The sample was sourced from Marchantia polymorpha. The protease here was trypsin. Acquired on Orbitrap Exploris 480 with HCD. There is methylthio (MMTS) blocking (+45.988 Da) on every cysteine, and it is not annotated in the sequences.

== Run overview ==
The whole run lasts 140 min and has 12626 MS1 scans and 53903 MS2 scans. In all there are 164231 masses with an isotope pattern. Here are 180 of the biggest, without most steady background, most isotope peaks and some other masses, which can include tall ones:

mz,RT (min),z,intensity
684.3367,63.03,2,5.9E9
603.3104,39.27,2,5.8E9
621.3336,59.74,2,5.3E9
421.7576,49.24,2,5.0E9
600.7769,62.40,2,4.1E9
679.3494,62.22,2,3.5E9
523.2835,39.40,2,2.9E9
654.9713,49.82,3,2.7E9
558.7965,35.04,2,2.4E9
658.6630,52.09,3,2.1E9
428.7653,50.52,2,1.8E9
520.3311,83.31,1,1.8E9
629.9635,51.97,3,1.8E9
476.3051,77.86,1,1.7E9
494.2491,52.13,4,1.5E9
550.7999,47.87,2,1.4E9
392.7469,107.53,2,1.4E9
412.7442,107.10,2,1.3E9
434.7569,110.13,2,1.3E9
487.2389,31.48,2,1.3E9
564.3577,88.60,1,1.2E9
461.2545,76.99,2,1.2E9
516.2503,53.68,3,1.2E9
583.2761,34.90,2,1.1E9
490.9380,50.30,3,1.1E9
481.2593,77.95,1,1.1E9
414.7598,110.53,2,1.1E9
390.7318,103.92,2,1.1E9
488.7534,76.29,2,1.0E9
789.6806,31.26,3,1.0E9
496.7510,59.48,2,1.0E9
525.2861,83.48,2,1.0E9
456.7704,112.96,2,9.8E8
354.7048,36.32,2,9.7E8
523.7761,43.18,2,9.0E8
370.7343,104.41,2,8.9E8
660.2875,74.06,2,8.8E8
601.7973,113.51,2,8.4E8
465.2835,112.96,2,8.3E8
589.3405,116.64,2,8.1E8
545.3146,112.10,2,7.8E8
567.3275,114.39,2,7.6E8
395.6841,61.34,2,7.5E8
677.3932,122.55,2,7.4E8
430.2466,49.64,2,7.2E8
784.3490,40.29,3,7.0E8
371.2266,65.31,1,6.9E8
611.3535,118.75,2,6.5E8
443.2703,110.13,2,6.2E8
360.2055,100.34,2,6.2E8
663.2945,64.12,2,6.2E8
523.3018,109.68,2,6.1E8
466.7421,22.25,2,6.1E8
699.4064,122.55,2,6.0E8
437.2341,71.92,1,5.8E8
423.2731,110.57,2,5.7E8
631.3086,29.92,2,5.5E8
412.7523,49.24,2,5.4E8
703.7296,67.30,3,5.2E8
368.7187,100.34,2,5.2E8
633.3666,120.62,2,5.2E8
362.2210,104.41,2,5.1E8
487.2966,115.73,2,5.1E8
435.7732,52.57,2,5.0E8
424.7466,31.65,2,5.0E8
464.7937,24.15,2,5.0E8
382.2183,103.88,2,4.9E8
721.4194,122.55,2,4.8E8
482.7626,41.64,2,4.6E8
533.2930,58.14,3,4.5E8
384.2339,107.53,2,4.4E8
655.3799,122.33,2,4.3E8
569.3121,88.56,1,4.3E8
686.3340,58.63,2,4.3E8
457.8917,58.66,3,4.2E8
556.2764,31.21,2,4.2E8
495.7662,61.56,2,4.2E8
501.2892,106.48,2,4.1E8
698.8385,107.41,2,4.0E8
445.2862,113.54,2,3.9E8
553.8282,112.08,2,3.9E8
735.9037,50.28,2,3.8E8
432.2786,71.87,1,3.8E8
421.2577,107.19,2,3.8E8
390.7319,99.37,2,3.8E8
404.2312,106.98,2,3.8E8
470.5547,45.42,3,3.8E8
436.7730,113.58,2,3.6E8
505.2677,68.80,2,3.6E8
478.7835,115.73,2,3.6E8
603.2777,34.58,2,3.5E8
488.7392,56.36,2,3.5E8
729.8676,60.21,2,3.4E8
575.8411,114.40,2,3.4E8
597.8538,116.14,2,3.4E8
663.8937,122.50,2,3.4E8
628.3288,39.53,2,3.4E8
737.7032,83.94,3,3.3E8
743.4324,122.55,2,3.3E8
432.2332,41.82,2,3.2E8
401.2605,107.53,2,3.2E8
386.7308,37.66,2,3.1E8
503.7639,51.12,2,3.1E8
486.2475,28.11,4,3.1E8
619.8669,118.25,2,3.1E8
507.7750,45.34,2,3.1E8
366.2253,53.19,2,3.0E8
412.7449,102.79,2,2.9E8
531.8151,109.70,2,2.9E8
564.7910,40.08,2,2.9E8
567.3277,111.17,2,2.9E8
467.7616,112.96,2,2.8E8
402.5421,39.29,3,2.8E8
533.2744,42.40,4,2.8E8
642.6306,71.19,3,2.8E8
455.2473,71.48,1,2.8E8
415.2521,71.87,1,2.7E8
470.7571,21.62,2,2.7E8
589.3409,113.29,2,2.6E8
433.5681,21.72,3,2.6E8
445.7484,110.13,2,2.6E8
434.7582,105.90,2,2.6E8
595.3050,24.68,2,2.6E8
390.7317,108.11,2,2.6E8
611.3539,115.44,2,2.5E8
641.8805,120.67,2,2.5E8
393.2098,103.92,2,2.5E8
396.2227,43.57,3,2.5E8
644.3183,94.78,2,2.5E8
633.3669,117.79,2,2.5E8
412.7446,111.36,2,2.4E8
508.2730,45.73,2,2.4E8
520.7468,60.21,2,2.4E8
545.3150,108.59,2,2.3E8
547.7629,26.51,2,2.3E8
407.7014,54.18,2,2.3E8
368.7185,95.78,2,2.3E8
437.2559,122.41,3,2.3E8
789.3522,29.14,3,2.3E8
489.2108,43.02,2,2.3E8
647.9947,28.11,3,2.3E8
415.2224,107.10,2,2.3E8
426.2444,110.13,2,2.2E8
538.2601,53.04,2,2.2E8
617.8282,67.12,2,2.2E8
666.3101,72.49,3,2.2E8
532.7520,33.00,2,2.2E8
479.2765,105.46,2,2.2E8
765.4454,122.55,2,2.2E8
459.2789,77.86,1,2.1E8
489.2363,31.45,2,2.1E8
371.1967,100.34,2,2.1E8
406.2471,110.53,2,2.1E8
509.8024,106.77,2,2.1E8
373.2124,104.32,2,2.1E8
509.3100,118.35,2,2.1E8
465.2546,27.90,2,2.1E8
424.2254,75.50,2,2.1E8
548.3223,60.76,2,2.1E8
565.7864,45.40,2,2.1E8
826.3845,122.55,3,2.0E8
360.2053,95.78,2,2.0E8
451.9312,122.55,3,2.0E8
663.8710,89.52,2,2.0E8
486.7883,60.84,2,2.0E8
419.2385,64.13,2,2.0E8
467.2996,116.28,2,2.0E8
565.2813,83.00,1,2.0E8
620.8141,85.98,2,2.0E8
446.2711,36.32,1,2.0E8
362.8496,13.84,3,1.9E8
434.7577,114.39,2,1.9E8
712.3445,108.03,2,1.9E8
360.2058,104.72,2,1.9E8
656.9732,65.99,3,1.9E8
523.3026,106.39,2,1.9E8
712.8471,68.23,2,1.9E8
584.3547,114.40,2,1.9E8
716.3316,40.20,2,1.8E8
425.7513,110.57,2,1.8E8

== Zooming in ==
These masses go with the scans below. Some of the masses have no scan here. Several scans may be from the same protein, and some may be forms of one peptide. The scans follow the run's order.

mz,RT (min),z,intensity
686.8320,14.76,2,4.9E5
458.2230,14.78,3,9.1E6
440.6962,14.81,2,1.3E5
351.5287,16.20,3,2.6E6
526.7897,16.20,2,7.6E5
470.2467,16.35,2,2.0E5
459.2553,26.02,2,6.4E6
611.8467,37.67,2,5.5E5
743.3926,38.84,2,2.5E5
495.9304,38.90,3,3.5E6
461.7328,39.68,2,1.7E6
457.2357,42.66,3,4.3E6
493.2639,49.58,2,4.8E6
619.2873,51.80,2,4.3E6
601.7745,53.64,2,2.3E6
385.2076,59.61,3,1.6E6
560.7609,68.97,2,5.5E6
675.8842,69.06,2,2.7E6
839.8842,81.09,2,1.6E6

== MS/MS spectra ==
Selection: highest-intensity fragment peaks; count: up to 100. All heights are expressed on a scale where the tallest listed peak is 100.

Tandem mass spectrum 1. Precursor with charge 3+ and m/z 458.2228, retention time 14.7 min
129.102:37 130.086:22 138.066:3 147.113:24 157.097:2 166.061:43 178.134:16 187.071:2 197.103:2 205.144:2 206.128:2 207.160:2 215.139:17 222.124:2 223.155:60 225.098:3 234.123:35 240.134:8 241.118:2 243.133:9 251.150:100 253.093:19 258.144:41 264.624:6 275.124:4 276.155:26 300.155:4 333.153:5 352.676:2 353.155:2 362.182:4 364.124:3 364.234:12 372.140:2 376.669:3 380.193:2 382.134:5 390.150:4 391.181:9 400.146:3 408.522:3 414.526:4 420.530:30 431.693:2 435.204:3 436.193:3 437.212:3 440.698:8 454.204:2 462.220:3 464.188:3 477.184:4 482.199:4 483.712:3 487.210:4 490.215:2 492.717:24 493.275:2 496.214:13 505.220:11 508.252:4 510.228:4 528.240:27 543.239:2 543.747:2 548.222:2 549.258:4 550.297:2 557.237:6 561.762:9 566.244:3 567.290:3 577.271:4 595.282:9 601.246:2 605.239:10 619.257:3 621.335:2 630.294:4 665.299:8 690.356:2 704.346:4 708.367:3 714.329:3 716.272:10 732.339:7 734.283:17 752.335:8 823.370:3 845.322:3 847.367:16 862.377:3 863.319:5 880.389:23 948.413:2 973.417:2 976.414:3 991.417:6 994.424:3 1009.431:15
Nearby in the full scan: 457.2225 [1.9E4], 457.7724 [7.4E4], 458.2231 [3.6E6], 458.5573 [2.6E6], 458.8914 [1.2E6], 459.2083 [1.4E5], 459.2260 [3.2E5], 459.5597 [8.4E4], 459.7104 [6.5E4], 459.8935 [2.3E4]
Candidates, best first:
  LHIEGASHHDEK - very high, 99%
Protein: Uncharacterized protein (AXG93_786s1030, A0A176WKC5)
Fragment matches: 129.10: y1-18 | 130.09: y1-17 | 147.11: y1 | 187.07: int. EG | 197.10: int. SH-28 | 215.14: int. IE-28 | 223.16: a2 | 225.10: int. SH | 243.13: int. IE | 251.15: b2 | 253.09: int. HD | 258.14: y2-18 | 264.62: y4^2 | 275.12: int. HH | 276.16: y2 | 300.16: int. IEG | 333.15: y5^2 | 353.16: int. GASH | 362.18: int. HIE-18 | 364.12: int. HDE-18 | 364.23: b3 | 376.67: y6^2 | 380.19: int. HIE | 382.13: int. HDE | 390.15: int. HHD | 391.18: y3 | 420.53: y11^3 | 431.69: y8-18^2 | 437.21: int. HIEG | 440.70: y8^2 | 477.18: int. SHHD | 493.28: b4 | 496.21: y9-18^2 | 505.22: y9^2 | 510.23: y4-18 | 528.24: y4 | 549.26: b10^2 | 550.30: b5 | 561.76: y10^2 | 621.34: b6 | 630.29: y11^2 | 665.30: y5 | 690.36: b7-18 | 708.37: b7 | 752.34: y6 | 823.37: y7 | 862.38: y8-18 | 880.39: y8 | 991.42: y9-18 | 1009.43: y9

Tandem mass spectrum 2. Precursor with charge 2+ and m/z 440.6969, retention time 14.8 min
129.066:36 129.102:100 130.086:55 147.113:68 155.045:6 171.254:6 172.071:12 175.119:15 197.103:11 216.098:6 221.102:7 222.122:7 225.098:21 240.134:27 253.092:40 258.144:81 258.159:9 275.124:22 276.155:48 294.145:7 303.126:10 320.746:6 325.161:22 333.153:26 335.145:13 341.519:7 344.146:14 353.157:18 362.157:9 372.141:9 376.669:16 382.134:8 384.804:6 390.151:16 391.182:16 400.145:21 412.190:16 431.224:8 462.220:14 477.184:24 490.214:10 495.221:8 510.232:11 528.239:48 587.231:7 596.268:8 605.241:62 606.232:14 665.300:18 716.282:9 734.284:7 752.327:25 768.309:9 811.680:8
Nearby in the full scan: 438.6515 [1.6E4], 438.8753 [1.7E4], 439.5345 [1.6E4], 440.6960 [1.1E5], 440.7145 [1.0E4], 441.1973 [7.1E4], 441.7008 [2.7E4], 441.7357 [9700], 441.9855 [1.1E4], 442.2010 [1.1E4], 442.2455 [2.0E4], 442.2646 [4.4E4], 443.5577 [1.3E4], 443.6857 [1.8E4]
Compared with scan 1, the neutral mass is about 492.27 Da lighter. The two peak together, so the shorter may have broken off the longer in the ion source. Recurring here: that scan's y1, y2, y3, y4, y5, y5^2, y6 and y6^2. Moved by the same mass, divided by the ion's charge: scan 1's b6 to 129.07 (b2 here), b7 to 216.10 (b3 here), b10^2 to 303.13 (b6^2 here).
Candidates, best first:
  GASHHDEK - very high, 99%
Protein: Uncharacterized protein (AXG93_786s1030, A0A176WKC5)
Fragment matches: 129.07: b2 | 129.10: y1-18 | 130.09: y1-17 | 147.11: y1 | 197.10: int. SH-28 | 216.10: b3 | 225.10: int. SH | 253.09: int. HD | 258.14: y2-18 | 275.12: int. HH | 276.16: y2 | 303.13: b6^2 | 325.16: a4 | 333.15: y5^2 | 335.15: b4-18 | 344.15: int. SHH-18 | 353.16: b4 | 362.16: int. SHH | 376.67: y6^2 | 382.13: int. HDE | 390.15: int. HHD | 391.18: y3 | 412.19: y7^2 | 462.22: a5 | 477.18: int. SHHD | 490.21: b5 | 510.23: y4-18 | 528.24: y4 | 587.23: b6-18 | 605.24: b6 | 665.30: y5 | 734.28: b7 | 752.33: y6

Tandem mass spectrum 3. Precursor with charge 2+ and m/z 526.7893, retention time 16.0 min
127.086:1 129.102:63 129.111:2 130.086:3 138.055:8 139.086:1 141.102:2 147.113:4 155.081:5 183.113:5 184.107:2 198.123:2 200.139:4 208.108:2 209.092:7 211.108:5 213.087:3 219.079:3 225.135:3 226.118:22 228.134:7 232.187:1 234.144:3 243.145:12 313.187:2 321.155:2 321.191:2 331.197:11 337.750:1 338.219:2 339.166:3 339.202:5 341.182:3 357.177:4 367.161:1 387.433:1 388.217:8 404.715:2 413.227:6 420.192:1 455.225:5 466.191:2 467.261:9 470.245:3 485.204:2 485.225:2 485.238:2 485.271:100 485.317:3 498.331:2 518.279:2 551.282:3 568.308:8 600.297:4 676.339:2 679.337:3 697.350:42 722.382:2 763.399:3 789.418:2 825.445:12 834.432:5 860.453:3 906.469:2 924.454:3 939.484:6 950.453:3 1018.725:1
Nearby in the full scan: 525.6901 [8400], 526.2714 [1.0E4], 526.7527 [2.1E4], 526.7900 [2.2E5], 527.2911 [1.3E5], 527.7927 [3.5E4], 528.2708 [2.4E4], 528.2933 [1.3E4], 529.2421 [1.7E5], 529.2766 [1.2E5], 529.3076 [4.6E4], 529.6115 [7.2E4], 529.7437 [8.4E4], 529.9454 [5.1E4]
Candidates, best first:
  INKPDPGPSK - very high, 99%
Protein: Uncharacterized protein (AXG93_2997s1090, A0A176VSB4)
Fragment matches: 127.09: int. PG-28 | 129.10: y1-18 | 130.09: y1-17 | 147.11: y1 | 155.08: int. PG | 200.14: a2 | 211.11: b2-17 | 213.09: int. PD | 228.13: b2 | 234.14: y2 | 243.15: int. NK | 313.19: y3-18 | 331.20: y3 | 338.22: b3-18 | 339.17: int. PGPS | 339.20: b3-17 | 341.18: int. KPD | 367.16: int. PDPG | 388.22: y4 | 404.72: y8-17^2 | 413.23: y8^2 | 455.23: int. NKPD | 467.26: y5-18 | 470.25: y9^2 | 485.27: y5 | 518.28: parent-17^2 | 551.28: b5-17 | 568.31: b5 | 600.30: y6 | 679.34: y7-18 | 697.35: y7 | 722.38: b7 | 825.45: y8 | 906.47: b9 | 939.48: y9

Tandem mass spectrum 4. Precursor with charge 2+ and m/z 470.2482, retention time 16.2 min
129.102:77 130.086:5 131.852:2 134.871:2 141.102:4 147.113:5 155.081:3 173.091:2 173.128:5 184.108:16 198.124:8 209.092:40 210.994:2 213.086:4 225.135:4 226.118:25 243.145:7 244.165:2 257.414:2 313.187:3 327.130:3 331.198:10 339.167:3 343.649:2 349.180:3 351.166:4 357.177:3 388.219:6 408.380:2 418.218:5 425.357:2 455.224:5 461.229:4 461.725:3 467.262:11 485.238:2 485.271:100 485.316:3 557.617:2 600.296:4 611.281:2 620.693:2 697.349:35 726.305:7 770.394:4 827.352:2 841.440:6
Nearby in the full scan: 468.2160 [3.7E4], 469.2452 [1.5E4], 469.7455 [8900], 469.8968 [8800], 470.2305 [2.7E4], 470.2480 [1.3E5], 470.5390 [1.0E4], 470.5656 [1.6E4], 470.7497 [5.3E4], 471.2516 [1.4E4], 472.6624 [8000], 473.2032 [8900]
Compared with scan 3, the neutral mass is about 113.08 Da lighter. Shared peaks include that scan's y1, y3, y4, y5, y6 and y7. Moved by the same mass: that scan's b5 to 455.22 (b4 here).
Candidates, best first:
  NKPDPGPSK - very high, 99%
Protein: Uncharacterized protein (AXG93_2997s1090, A0A176VSB4)
Fragment matches: 129.10: y1-18 | 130.09: y1-17 | 147.11: y1 | 155.08: int. PG | 213.09: int. PD | 225.14: b2-18 | 226.12: b2-17 | 243.15: b2 | 313.19: y3-18 | 331.20: y3 | 339.17: int. PGPS | 349.18: y7^2 | 388.22: y4 | 455.22: b4 | 467.26: y5-18 | 485.27: y5 | 600.30: y6 | 697.35: y7

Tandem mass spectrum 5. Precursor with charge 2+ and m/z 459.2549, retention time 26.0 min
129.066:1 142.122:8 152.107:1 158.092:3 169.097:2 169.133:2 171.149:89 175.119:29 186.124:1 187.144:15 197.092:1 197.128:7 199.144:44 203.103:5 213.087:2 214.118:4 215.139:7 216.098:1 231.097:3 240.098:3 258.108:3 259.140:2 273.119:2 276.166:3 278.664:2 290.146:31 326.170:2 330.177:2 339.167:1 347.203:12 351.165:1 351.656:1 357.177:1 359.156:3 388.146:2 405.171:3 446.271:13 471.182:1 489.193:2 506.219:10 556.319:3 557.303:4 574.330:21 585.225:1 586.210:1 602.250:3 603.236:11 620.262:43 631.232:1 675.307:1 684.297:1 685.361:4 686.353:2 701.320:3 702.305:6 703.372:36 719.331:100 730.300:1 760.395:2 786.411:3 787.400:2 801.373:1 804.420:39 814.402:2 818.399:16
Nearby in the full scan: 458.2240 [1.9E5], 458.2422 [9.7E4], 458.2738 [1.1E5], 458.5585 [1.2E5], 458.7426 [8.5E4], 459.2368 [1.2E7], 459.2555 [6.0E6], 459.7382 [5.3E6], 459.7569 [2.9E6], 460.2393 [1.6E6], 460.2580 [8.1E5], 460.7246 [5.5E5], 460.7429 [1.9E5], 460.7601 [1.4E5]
Candidates, best first:
  ITEQVATR - very high, 99%
Protein: Nucleolar GTP-binding protein 1 (Mp_6g16060, A0AAF6BSK5)
Fragment matches: 158.09: y1-17 | 175.12: y1 | 187.14: a2 | 197.13: b2-18 | 215.14: b2 | 259.14: y2-17 | 276.17: y2 | 278.66: y5-18^2 | 326.17: b3-18 | 330.18: y3-17 | 339.17: int. EQV-18 | 347.20: y3 | 357.18: int. EQV | 359.16: int. TEQ | 446.27: y4 | 556.32: y5-18 | 557.30: y5-17 | 574.33: y5 | 685.36: y6-18 | 686.35: y6-17 | 703.37: y6 | 786.41: y7-18 | 787.40: y7-17 | 804.42: y7

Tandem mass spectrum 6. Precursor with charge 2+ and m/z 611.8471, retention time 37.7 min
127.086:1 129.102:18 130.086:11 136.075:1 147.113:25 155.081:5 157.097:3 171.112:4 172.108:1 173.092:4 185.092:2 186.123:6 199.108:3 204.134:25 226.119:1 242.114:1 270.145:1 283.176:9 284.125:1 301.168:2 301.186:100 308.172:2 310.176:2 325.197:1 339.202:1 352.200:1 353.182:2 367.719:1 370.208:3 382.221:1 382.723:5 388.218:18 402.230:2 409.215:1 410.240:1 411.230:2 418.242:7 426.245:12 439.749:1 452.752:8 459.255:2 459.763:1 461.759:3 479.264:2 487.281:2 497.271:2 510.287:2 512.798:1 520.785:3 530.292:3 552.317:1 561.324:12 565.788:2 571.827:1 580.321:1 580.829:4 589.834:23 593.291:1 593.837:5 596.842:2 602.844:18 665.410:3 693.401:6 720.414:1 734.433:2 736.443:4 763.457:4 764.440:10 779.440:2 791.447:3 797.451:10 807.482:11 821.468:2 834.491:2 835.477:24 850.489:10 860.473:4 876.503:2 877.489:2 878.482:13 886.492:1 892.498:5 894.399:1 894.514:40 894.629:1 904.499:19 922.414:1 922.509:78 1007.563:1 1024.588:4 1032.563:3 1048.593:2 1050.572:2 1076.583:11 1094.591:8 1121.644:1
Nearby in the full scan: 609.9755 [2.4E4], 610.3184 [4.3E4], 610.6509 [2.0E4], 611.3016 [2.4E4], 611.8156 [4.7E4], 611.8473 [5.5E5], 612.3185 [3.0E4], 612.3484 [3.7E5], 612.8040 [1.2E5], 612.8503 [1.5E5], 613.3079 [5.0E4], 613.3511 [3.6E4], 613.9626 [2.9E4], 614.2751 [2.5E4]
Candidates, best first: none found

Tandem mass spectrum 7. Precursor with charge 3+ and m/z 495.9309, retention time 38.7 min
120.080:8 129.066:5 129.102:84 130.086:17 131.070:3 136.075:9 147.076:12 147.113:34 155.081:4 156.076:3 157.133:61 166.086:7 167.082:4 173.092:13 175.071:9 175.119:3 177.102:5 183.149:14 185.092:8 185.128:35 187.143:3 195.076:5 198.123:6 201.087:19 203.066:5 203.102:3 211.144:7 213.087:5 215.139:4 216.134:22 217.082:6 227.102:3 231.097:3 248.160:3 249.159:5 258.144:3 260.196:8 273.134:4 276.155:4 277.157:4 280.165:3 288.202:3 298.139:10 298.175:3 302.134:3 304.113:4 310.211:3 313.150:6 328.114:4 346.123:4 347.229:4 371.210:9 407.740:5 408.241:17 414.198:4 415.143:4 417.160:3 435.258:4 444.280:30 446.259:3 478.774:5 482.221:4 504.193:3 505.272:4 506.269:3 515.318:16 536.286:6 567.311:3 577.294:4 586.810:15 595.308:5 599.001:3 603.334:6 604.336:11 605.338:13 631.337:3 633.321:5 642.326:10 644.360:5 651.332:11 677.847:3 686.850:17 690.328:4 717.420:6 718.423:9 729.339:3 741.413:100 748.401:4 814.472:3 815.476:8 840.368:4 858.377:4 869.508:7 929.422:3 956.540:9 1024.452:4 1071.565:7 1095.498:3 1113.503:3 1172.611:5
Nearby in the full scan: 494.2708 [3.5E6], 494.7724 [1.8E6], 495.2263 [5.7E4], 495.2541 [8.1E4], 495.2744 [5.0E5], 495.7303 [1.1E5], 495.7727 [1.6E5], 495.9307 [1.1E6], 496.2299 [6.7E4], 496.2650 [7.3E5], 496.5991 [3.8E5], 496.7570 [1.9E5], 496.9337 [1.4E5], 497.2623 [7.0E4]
Candidates, best first:
  LAETDSKPEAPSIK - very high, 99%
Protein: Uncharacterized protein (AXG93_2997s1090, A0A176VSB4)
Fragment matches: 129.10: y1-18 | 130.09: y1-17 | 147.11: y1 | 157.13: a2 | 167.08: int. PS-18 | 173.09: int. AE-28 | 175.07: int. DS-28 | 185.09: int. PS | 185.13: b2 | 198.12: int. SK-18 | 201.09: int. AE | 203.07: int. DS | 203.10: int. ET-28 | 213.09: int. ET-18 | 216.13: int. SK | 217.08: int. TD | 227.10: int. PE | 231.10: int. ET | 249.16: y5-18^2 | 260.20: y2 | 280.17: int. PSI-18 | 298.14: int. PEA | 298.18: int. PSI | 302.13: int. AET | 304.11: int. TDS | 328.11: int. ETD-18 | 346.12: int. ETD | 347.23: y3 | 371.21: y7^2 | 417.16: int. AETD | 435.26: y8^2 | 444.28: y4 | 478.77: y9^2 | 482.22: int. PEAPS | 515.32: y5 | 536.29: y10^2 | 586.81: y11^2 | 595.31: int. PEAPSI | 642.33: y12-18^2 | 644.36: y6 | 651.33: y12^2 | 677.85: y13-18^2 | 686.85: y13^2 | 741.41: y7 | 869.51: y8 | 956.54: y9 | 1071.57: y10 | 1172.61: y11

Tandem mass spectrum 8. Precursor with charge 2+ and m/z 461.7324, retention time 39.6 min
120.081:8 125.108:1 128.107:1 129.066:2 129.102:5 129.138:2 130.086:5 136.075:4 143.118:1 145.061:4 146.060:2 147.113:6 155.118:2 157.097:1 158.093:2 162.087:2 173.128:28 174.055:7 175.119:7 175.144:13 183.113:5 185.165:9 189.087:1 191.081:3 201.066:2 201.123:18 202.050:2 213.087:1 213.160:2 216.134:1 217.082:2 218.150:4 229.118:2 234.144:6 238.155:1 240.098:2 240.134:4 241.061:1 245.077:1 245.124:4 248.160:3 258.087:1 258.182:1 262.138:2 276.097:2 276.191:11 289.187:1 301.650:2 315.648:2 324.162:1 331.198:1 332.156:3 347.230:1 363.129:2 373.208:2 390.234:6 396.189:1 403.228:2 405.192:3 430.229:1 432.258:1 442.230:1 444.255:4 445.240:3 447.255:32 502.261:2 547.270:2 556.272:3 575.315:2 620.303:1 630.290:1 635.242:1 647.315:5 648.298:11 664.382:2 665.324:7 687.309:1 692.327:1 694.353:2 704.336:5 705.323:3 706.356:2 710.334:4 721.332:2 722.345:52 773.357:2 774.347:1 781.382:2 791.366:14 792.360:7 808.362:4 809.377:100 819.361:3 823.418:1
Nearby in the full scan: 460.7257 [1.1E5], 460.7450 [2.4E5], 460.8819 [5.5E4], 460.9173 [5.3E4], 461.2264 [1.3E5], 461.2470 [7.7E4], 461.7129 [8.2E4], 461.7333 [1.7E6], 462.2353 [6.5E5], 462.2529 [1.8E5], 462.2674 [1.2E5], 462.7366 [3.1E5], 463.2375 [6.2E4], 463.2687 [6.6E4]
Candidates, best first:
  ISGIEM[Oxidation]EK - low, 50%
Protein: tRNA (guanine(37)-N1)-methyltransferase (AXG93_872s1060, A0A176VKQ5), if the peptide is right
Fragment matches: 129.10: y1-18 | 130.09: y1-17 | 145.06: int. SG | 147.11: y1 | 173.13: a2 | 183.11: b2-18 | 201.12: b2 | 240.13: b3-18 | 324.16: y5-18^2 | 396.19: y7-18^2 | 405.19: y7^2 | 647.32: b6 | 648.30: y5-17 | 665.32: y5 | 704.34: y6-18 | 705.32: y6-17 | 722.35: y6 | 791.37: y7-18 | 792.36: y7-17 | 809.38: y7

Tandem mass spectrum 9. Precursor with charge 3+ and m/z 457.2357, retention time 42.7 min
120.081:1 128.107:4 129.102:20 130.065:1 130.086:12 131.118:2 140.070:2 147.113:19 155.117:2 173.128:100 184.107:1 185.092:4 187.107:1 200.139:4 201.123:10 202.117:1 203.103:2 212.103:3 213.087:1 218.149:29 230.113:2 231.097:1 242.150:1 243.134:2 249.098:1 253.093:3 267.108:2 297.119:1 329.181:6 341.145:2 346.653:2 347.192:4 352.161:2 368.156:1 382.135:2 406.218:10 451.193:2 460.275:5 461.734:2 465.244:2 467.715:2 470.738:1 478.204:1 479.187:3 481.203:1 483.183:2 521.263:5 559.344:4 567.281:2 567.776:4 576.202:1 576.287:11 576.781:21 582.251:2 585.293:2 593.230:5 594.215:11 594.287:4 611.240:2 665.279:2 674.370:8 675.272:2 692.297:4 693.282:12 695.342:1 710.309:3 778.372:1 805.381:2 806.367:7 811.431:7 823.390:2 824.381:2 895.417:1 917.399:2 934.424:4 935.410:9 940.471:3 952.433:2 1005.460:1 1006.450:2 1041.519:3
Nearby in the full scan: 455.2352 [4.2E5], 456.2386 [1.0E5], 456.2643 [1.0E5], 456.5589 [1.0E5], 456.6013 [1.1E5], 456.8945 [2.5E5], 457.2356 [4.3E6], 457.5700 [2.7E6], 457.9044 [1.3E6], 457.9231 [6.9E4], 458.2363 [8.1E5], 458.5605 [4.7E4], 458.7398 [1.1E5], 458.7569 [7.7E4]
Candidates, best first:
  QTM[Oxidation]RQYAKEAK - high, 85%
Protein: Fe2OG dioxygenase domain-containing protein (AXG93_1615s1130, A0A176VUH7)
Fragment matches: 129.10: y1-18 | 130.09: y1-17 | 147.11: y1 | 200.14: y2-18 | 201.12: y2-17 | 202.12: a2 | 212.10: b2-18 | 213.09: b2-17 | 218.15: y2 | 230.11: b2 | 329.18: y3-18 | 347.19: y3 | 567.78: b9-18^2 | 576.78: b9^2 | 806.37: b6-18

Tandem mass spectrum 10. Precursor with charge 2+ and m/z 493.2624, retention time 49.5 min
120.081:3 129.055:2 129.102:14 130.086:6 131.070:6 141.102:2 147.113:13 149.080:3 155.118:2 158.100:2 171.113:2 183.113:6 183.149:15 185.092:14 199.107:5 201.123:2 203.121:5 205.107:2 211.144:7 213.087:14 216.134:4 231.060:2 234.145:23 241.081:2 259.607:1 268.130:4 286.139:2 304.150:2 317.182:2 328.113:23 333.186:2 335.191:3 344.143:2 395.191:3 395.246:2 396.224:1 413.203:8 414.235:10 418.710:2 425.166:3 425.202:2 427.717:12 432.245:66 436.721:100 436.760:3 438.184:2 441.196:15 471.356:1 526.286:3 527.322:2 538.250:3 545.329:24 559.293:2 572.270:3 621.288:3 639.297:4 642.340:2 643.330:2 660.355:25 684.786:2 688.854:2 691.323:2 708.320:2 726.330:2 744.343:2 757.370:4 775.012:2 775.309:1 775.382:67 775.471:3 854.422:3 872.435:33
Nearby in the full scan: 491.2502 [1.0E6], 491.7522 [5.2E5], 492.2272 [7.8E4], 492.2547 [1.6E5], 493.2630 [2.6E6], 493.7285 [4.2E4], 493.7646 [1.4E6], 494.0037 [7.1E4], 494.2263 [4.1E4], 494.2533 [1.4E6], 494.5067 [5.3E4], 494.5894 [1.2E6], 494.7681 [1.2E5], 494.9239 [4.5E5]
Candidates, best first:
  LPDDLPTSK - very high, 99%
Protein: C2 domain-containing protein (AXG93_1860s1400, A0A176VER7)
Fragment matches: 129.10: y1-18 | 130.09: y1-17 | 147.11: y1 | 171.11: int. PT-28 | 183.15: a2 | 185.09: int. PD-28 | 199.11: int. PT | 211.14: b2 | 213.09: int. PD | 216.13: y2-18 | 231.06: int. DD | 234.15: y2 | 268.13: int. PTS-18 | 286.14: int. PTS | 317.18: y3-18 | 328.11: int. PDD | 335.19: y3 | 344.14: int. DDL | 413.20: a4 | 414.24: y4-18 | 427.72: y8-18^2 | 432.25: y4 | 436.72: y8^2 | 441.20: b4 | 527.32: y5-18 | 538.25: int. PDDLP | 545.33: y5 | 639.30: int. PDDLPT | 642.34: y6-18 | 643.33: y6-17 | 660.36: y6 | 757.37: y7-18 | 775.38: y7 | 854.42: y8-18 | 872.44: y8

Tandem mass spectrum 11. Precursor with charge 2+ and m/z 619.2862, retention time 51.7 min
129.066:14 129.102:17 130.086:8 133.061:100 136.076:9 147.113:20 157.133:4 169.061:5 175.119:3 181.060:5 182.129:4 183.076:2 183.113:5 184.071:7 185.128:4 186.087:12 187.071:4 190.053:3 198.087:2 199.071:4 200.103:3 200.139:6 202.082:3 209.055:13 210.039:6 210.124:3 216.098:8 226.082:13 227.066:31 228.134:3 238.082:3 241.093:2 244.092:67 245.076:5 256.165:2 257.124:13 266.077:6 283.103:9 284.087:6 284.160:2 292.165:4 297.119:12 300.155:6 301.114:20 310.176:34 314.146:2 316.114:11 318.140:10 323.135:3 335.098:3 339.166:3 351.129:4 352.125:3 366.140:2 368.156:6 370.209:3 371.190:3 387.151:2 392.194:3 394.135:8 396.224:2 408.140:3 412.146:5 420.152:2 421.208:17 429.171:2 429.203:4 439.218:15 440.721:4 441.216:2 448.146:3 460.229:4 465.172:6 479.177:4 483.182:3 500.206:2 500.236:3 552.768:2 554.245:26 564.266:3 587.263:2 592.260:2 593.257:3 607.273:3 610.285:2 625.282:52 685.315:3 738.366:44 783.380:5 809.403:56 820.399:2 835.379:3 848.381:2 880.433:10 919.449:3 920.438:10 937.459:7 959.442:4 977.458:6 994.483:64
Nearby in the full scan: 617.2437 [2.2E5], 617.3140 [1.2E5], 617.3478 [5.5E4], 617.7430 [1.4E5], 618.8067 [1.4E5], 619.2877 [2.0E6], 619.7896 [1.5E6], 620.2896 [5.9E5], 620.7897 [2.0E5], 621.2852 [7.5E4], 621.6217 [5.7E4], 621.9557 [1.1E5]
Candidates, best first:
  DQGQALADEYK - very high, 99%
Protein: a variant or close relative of Uncharacterized protein (AXG93_2997s1090, A0A176VSB4)
Fragment matches: 129.10: y1-18 | 130.09: y1-17 | 136.08: imm(Y) | 147.11: y1 | 157.13: int. AL-28 | 185.13: int. AL | 186.09: int. QG | 187.07: int. AD | 200.10: int. QA | 216.10: a2 | 226.08: b2-18 | 227.07: b2-17 | 244.09: b2 | 245.08: int. DE | 256.17: int. ALA | 257.12: int. GQA | 283.10: b3-18 | 284.09: b3-17 | 292.17: y2-18 | 300.16: int. LAD | 301.11: b3 | 310.18: y2 | 314.15: int. QGQ | 316.11: int. ADE | 370.21: int. GQAL | 371.19: int. ALAD | 408.14: int. DEY | 412.15: b4-17 | 421.21: y3-18 | 429.17: b4 | 439.22: y3 | 460.23: y8-18^2 | 479.18: int. ADEY | 483.18: b5-17 | 500.21: b5 | 552.77: y10-18^2 | 554.25: y4 | 607.27: y5-18 | 610.29: parent-18^2 | 625.28: y5 | 738.37: y6 | 809.40: y7 | 919.45: y8-18 | 920.44: y8-17 | 937.46: y8 | 977.46: y9-17 | 994.48: y9

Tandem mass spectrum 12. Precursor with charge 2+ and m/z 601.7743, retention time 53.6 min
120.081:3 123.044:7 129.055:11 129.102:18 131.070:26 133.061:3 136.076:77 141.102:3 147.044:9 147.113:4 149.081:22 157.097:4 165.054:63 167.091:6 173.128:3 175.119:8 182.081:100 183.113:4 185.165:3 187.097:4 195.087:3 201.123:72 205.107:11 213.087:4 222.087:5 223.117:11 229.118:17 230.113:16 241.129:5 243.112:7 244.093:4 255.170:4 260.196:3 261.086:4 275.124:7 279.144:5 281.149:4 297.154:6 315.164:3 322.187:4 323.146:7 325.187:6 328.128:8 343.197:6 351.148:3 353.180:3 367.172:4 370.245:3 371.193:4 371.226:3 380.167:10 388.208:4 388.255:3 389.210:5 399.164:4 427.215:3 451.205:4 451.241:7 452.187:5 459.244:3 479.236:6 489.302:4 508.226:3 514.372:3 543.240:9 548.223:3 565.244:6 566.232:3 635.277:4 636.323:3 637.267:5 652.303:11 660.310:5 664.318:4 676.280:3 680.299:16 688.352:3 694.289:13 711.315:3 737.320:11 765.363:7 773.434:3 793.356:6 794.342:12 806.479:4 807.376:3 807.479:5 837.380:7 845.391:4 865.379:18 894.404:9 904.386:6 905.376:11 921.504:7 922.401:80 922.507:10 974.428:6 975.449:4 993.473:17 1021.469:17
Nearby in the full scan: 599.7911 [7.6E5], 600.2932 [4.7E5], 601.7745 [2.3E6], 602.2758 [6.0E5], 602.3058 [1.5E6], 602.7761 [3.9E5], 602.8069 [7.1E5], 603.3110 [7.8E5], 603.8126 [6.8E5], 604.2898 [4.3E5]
Candidates, best first:
  DLENAHGGAGVY - very high, 99%
Protein: Nucleolar GTP-binding protein 1 (Mp_6g16060, A0AAF6BSK5)
Fragment matches: 129.10: int. GV-28 | 136.08: imm(Y) | 157.10: int. GV | 167.09: int. HG-28 | 182.08: y1 | 195.09: int. HG | 201.12: a2 | 229.12: b2 | 244.09: int. EN | 281.15: y2 | 323.15: int. NAH | 380.17: int. NAHG | 452.19: int. ENAH | 543.24: b5 | 652.30: a6 | 660.31: y7 | 680.30: b6 | 737.32: b7 | 794.34: b8 | 837.38: a9 | 845.39: y9 | 865.38: b9 | 894.40: a10 | 904.39: b10-18 | 905.38: b10-17 | 922.40: b10 | 974.43: y10 | 993.47: a11 | 1021.47: b11

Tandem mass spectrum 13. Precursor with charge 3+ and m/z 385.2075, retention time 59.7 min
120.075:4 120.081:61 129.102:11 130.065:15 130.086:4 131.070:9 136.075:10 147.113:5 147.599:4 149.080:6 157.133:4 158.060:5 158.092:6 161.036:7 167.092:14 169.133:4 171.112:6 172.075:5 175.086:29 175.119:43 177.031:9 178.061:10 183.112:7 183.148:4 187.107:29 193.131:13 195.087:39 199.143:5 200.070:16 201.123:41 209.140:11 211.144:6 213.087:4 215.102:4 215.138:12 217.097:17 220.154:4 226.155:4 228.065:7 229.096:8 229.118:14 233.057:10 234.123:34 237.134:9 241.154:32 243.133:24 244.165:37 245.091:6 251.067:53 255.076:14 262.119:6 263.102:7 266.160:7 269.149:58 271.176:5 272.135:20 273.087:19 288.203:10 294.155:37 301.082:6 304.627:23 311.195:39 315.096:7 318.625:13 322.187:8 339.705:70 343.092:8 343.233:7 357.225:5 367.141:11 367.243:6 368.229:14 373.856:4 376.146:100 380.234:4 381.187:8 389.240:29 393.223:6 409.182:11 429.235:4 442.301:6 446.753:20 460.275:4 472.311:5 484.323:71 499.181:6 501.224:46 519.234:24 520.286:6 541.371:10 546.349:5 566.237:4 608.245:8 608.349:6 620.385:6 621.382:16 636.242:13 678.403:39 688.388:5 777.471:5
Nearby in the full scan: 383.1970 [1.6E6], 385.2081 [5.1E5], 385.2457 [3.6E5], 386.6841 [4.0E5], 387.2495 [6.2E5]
Candidates, best first:
  NFDVGHVPLR - very high, 99%
Protein: Methionine aminopeptidase 2 (Mp_7g15240, A0AAF6BZT9)
Fragment matches: 120.08: imm(F) | 158.09: y1-17 | 175.12: y1 | 193.13: y3^2 | 234.12: a2 | 245.09: b2-17 | 262.12: b2 | 271.18: y2-17 | 288.20: y2 | 294.16: int. VGH | 311.20: y5^2 | 339.71: y6^2 | 367.24: y3-18 | 368.23: y3-17 | 389.24: y7^2 | 393.22: int. VGHV | 409.18: int. DVGH | 446.75: y8^2 | 484.32: y4 | 520.29: y9^2 | 621.38: y5 | 678.40: y6 | 777.47: y7

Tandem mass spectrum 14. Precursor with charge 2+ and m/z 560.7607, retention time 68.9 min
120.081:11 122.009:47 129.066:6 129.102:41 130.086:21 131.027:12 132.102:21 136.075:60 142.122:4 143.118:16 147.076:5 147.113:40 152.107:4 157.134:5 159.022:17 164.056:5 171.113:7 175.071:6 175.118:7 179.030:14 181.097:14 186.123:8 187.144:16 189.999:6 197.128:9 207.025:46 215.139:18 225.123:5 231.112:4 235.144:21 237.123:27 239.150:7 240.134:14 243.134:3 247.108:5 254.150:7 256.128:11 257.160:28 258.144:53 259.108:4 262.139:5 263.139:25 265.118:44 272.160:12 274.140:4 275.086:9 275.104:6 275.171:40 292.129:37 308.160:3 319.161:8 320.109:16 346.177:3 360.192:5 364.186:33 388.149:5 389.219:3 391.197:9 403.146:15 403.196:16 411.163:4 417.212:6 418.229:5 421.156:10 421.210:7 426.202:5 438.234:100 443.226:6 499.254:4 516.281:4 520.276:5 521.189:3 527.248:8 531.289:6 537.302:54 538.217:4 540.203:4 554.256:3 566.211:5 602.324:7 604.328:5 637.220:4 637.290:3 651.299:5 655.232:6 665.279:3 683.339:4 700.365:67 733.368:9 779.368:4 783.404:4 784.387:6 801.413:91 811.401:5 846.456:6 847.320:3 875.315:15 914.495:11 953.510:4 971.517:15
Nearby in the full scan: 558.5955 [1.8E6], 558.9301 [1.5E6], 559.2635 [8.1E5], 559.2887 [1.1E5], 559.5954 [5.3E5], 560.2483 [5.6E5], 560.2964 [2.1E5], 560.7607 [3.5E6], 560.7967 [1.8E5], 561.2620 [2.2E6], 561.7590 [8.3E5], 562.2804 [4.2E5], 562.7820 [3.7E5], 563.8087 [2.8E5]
Candidates, best first:
  CGLTYVYQK - very high, 99%
Protein: Ubiquitin-like domain-containing protein (AXG93_1881s1230, A0A176W5N6)
Fragment matches: 122.01: a1 | 129.10: y1-18 | 130.09: y1-17 | 136.08: imm(Y) | 143.12: int. GL-28 | 147.11: y1 | 171.11: int. GL | 179.03: a2 | 187.14: int. LT-28 | 197.13: int. LT-18 | 207.03: b2 | 215.14: int. LT | 235.14: int. YV-28 | 237.12: int. TY-28 | 247.11: int. TY-18 | 254.15: int. GLT-18 | 257.16: y2-18 | 258.14: y2-17 | 263.14: int. YV | 265.12: int. TY | 272.16: int. GLT | 275.17: y2 | 292.13: int. YQ | 320.11: b3 | 346.18: int. TYV-18 | 364.19: int. TYV | 391.20: int. VYQ | 403.15: b4-18 | 421.16: b4 | 421.21: y3-17 | 426.20: int. YVY | 438.23: y3 | 520.28: y4-17 | 527.25: int. TYVY | 537.30: y4 | 554.26: int. YVYQ | 566.21: b5-18 | 665.28: b6-18 | 683.34: y5-17 | 700.37: y5 | 783.40: y6-18 | 784.39: y6-17 | 801.41: y6 | 914.50: y7 | 953.51: y8-18 | 971.52: y8

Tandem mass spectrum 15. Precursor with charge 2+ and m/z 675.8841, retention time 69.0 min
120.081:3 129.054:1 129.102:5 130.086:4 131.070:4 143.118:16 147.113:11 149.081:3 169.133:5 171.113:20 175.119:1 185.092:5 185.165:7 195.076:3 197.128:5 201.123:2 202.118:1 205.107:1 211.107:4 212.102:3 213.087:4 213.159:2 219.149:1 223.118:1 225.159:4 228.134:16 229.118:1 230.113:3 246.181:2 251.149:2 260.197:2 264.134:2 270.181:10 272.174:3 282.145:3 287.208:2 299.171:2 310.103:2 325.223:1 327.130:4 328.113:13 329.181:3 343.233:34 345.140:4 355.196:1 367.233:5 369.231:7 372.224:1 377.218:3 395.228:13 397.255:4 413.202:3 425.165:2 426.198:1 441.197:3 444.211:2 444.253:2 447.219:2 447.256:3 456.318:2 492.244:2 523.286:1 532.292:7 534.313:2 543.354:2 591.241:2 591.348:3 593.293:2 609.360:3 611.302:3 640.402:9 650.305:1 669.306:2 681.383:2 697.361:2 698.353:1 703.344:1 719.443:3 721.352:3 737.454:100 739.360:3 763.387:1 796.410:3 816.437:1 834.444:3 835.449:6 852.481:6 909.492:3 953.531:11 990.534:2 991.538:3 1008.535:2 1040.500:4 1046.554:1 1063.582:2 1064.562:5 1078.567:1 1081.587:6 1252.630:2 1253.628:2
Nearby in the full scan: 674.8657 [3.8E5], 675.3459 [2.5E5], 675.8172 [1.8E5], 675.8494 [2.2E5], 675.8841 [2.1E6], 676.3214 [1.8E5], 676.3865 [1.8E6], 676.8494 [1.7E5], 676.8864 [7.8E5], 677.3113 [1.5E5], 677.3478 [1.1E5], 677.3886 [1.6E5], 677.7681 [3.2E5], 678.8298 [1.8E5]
Candidates, best first:
  GLVQTDPPSIPVK - very high, 99%
Protein: Methionine aminopeptidase 2 (Mp_7g15240, A0AAF6BZT9)
Fragment matches: 129.10: y1-18 | 130.09: y1-17 | 143.12: a2 | 147.11: y1 | 169.13: int. PV-28 | 171.11: b2 | 185.09: int. PS | 185.17: int. LV-28 | 197.13: int. PV | 201.12: int. SI | 202.12: int. QT-28 | 212.10: int. QT-18 | 213.09: int. DP | 213.16: int. LV | 228.13: int. VQ | 230.11: int. QT | 246.18: y2 | 264.13: int. PPS-18 | 270.18: b3 | 282.15: int. PPS | 325.22: y3-18 | 327.13: int. QTD-18 | 329.18: int. VQT | 343.23: y3 | 345.14: int. QTD | 369.23: y7^2 | 395.23: int. PPSI | 444.21: int. VQTD | 456.32: y4 | 532.29: y10-18^2 | 543.35: y5 | 591.35: int. PPSIPV | 640.40: y6 | 719.44: y7-18 | 737.45: y7 | 835.45: y8-17 | 852.48: y8 | 953.53: y9 | 1008.54: b10 | 1063.58: y10-18 | 1064.56: y10-17 | 1081.59: y10

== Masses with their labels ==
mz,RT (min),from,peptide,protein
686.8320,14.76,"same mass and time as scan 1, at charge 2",LHIEGASHHDEK,Uncharacterized protein (A0A176WKC5)
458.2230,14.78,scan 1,LHIEGASHHDEK,Uncharacterized protein (A0A176WKC5)
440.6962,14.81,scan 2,GASHHDEK,Uncharacterized protein (A0A176WKC5)
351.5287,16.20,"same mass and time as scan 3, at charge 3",INKPDPGPSK,Uncharacterized protein (A0A176VSB4)
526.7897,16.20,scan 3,INKPDPGPSK,Uncharacterized protein (A0A176VSB4)
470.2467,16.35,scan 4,NKPDPGPSK,Uncharacterized protein (A0A176VSB4)
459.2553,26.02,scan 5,ITEQVATR,Nucleolar GTP-binding protein 1 (A0AAF6BSK5)
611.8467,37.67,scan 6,no label,-
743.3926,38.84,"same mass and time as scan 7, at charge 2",LAETDSKPEAPSIK,Uncharacterized protein (A0A176VSB4)
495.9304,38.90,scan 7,LAETDSKPEAPSIK,Uncharacterized protein (A0A176VSB4)
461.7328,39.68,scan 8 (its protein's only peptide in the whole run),ISGIEM[Oxidation]EK (only a guess),"tRNA (guanine(37)-N1)-methyltransferase (A0A176VKQ5), if the peptide is right (rests on one peptide)"
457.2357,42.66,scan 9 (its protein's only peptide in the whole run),QTM[Oxidation]RQYAKEAK,Fe2OG dioxygenase domain-containing protein (A0A176VUH7) (rests on one peptide)
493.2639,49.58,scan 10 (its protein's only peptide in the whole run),LPDDLPTSK,C2 domain-containing protein (A0A176VER7) (rests on one peptide)
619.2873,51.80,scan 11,DQGQALADEYK,a variant or close relative of Uncharacterized protein (A0A176VSB4)
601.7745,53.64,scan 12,DLENAHGGAGVY,Nucleolar GTP-binding protein 1 (A0AAF6BSK5)
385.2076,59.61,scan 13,NFDVGHVPLR,Methionine aminopeptidase 2 (A0AAF6BZT9)
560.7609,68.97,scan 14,CGLTYVYQK,Ubiquitin-like domain-containing protein (A0A176W5N6)
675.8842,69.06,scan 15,GLVQTDPPSIPVK,Methionine aminopeptidase 2 (A0AAF6BZT9)
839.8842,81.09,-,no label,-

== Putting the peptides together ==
- Scans 1 and 2: 2 peptides of Uncharacterized protein (AXG93_786s1030, A0A176WKC5). These scans cover residues 36-47 of its 148 residues.
- Scans 3, 4, 7 and 11: 4 peptides of Uncharacterized protein (AXG93_2997s1090, A0A176VSB4) or of its close relatives.
- Scans 5 and 12: 2 peptides of Nucleolar GTP-binding protein 1 (Mp_6g16060, A0AAF6BSK5). These scans cover residues 403-410 and 416-427 of its 670 residues.
- Scans 13 and 15: 2 peptides of Methionine aminopeptidase 2 (Mp_7g15240, A0AAF6BZT9). These scans cover residues 98-110 and 370-379 of its 462 residues.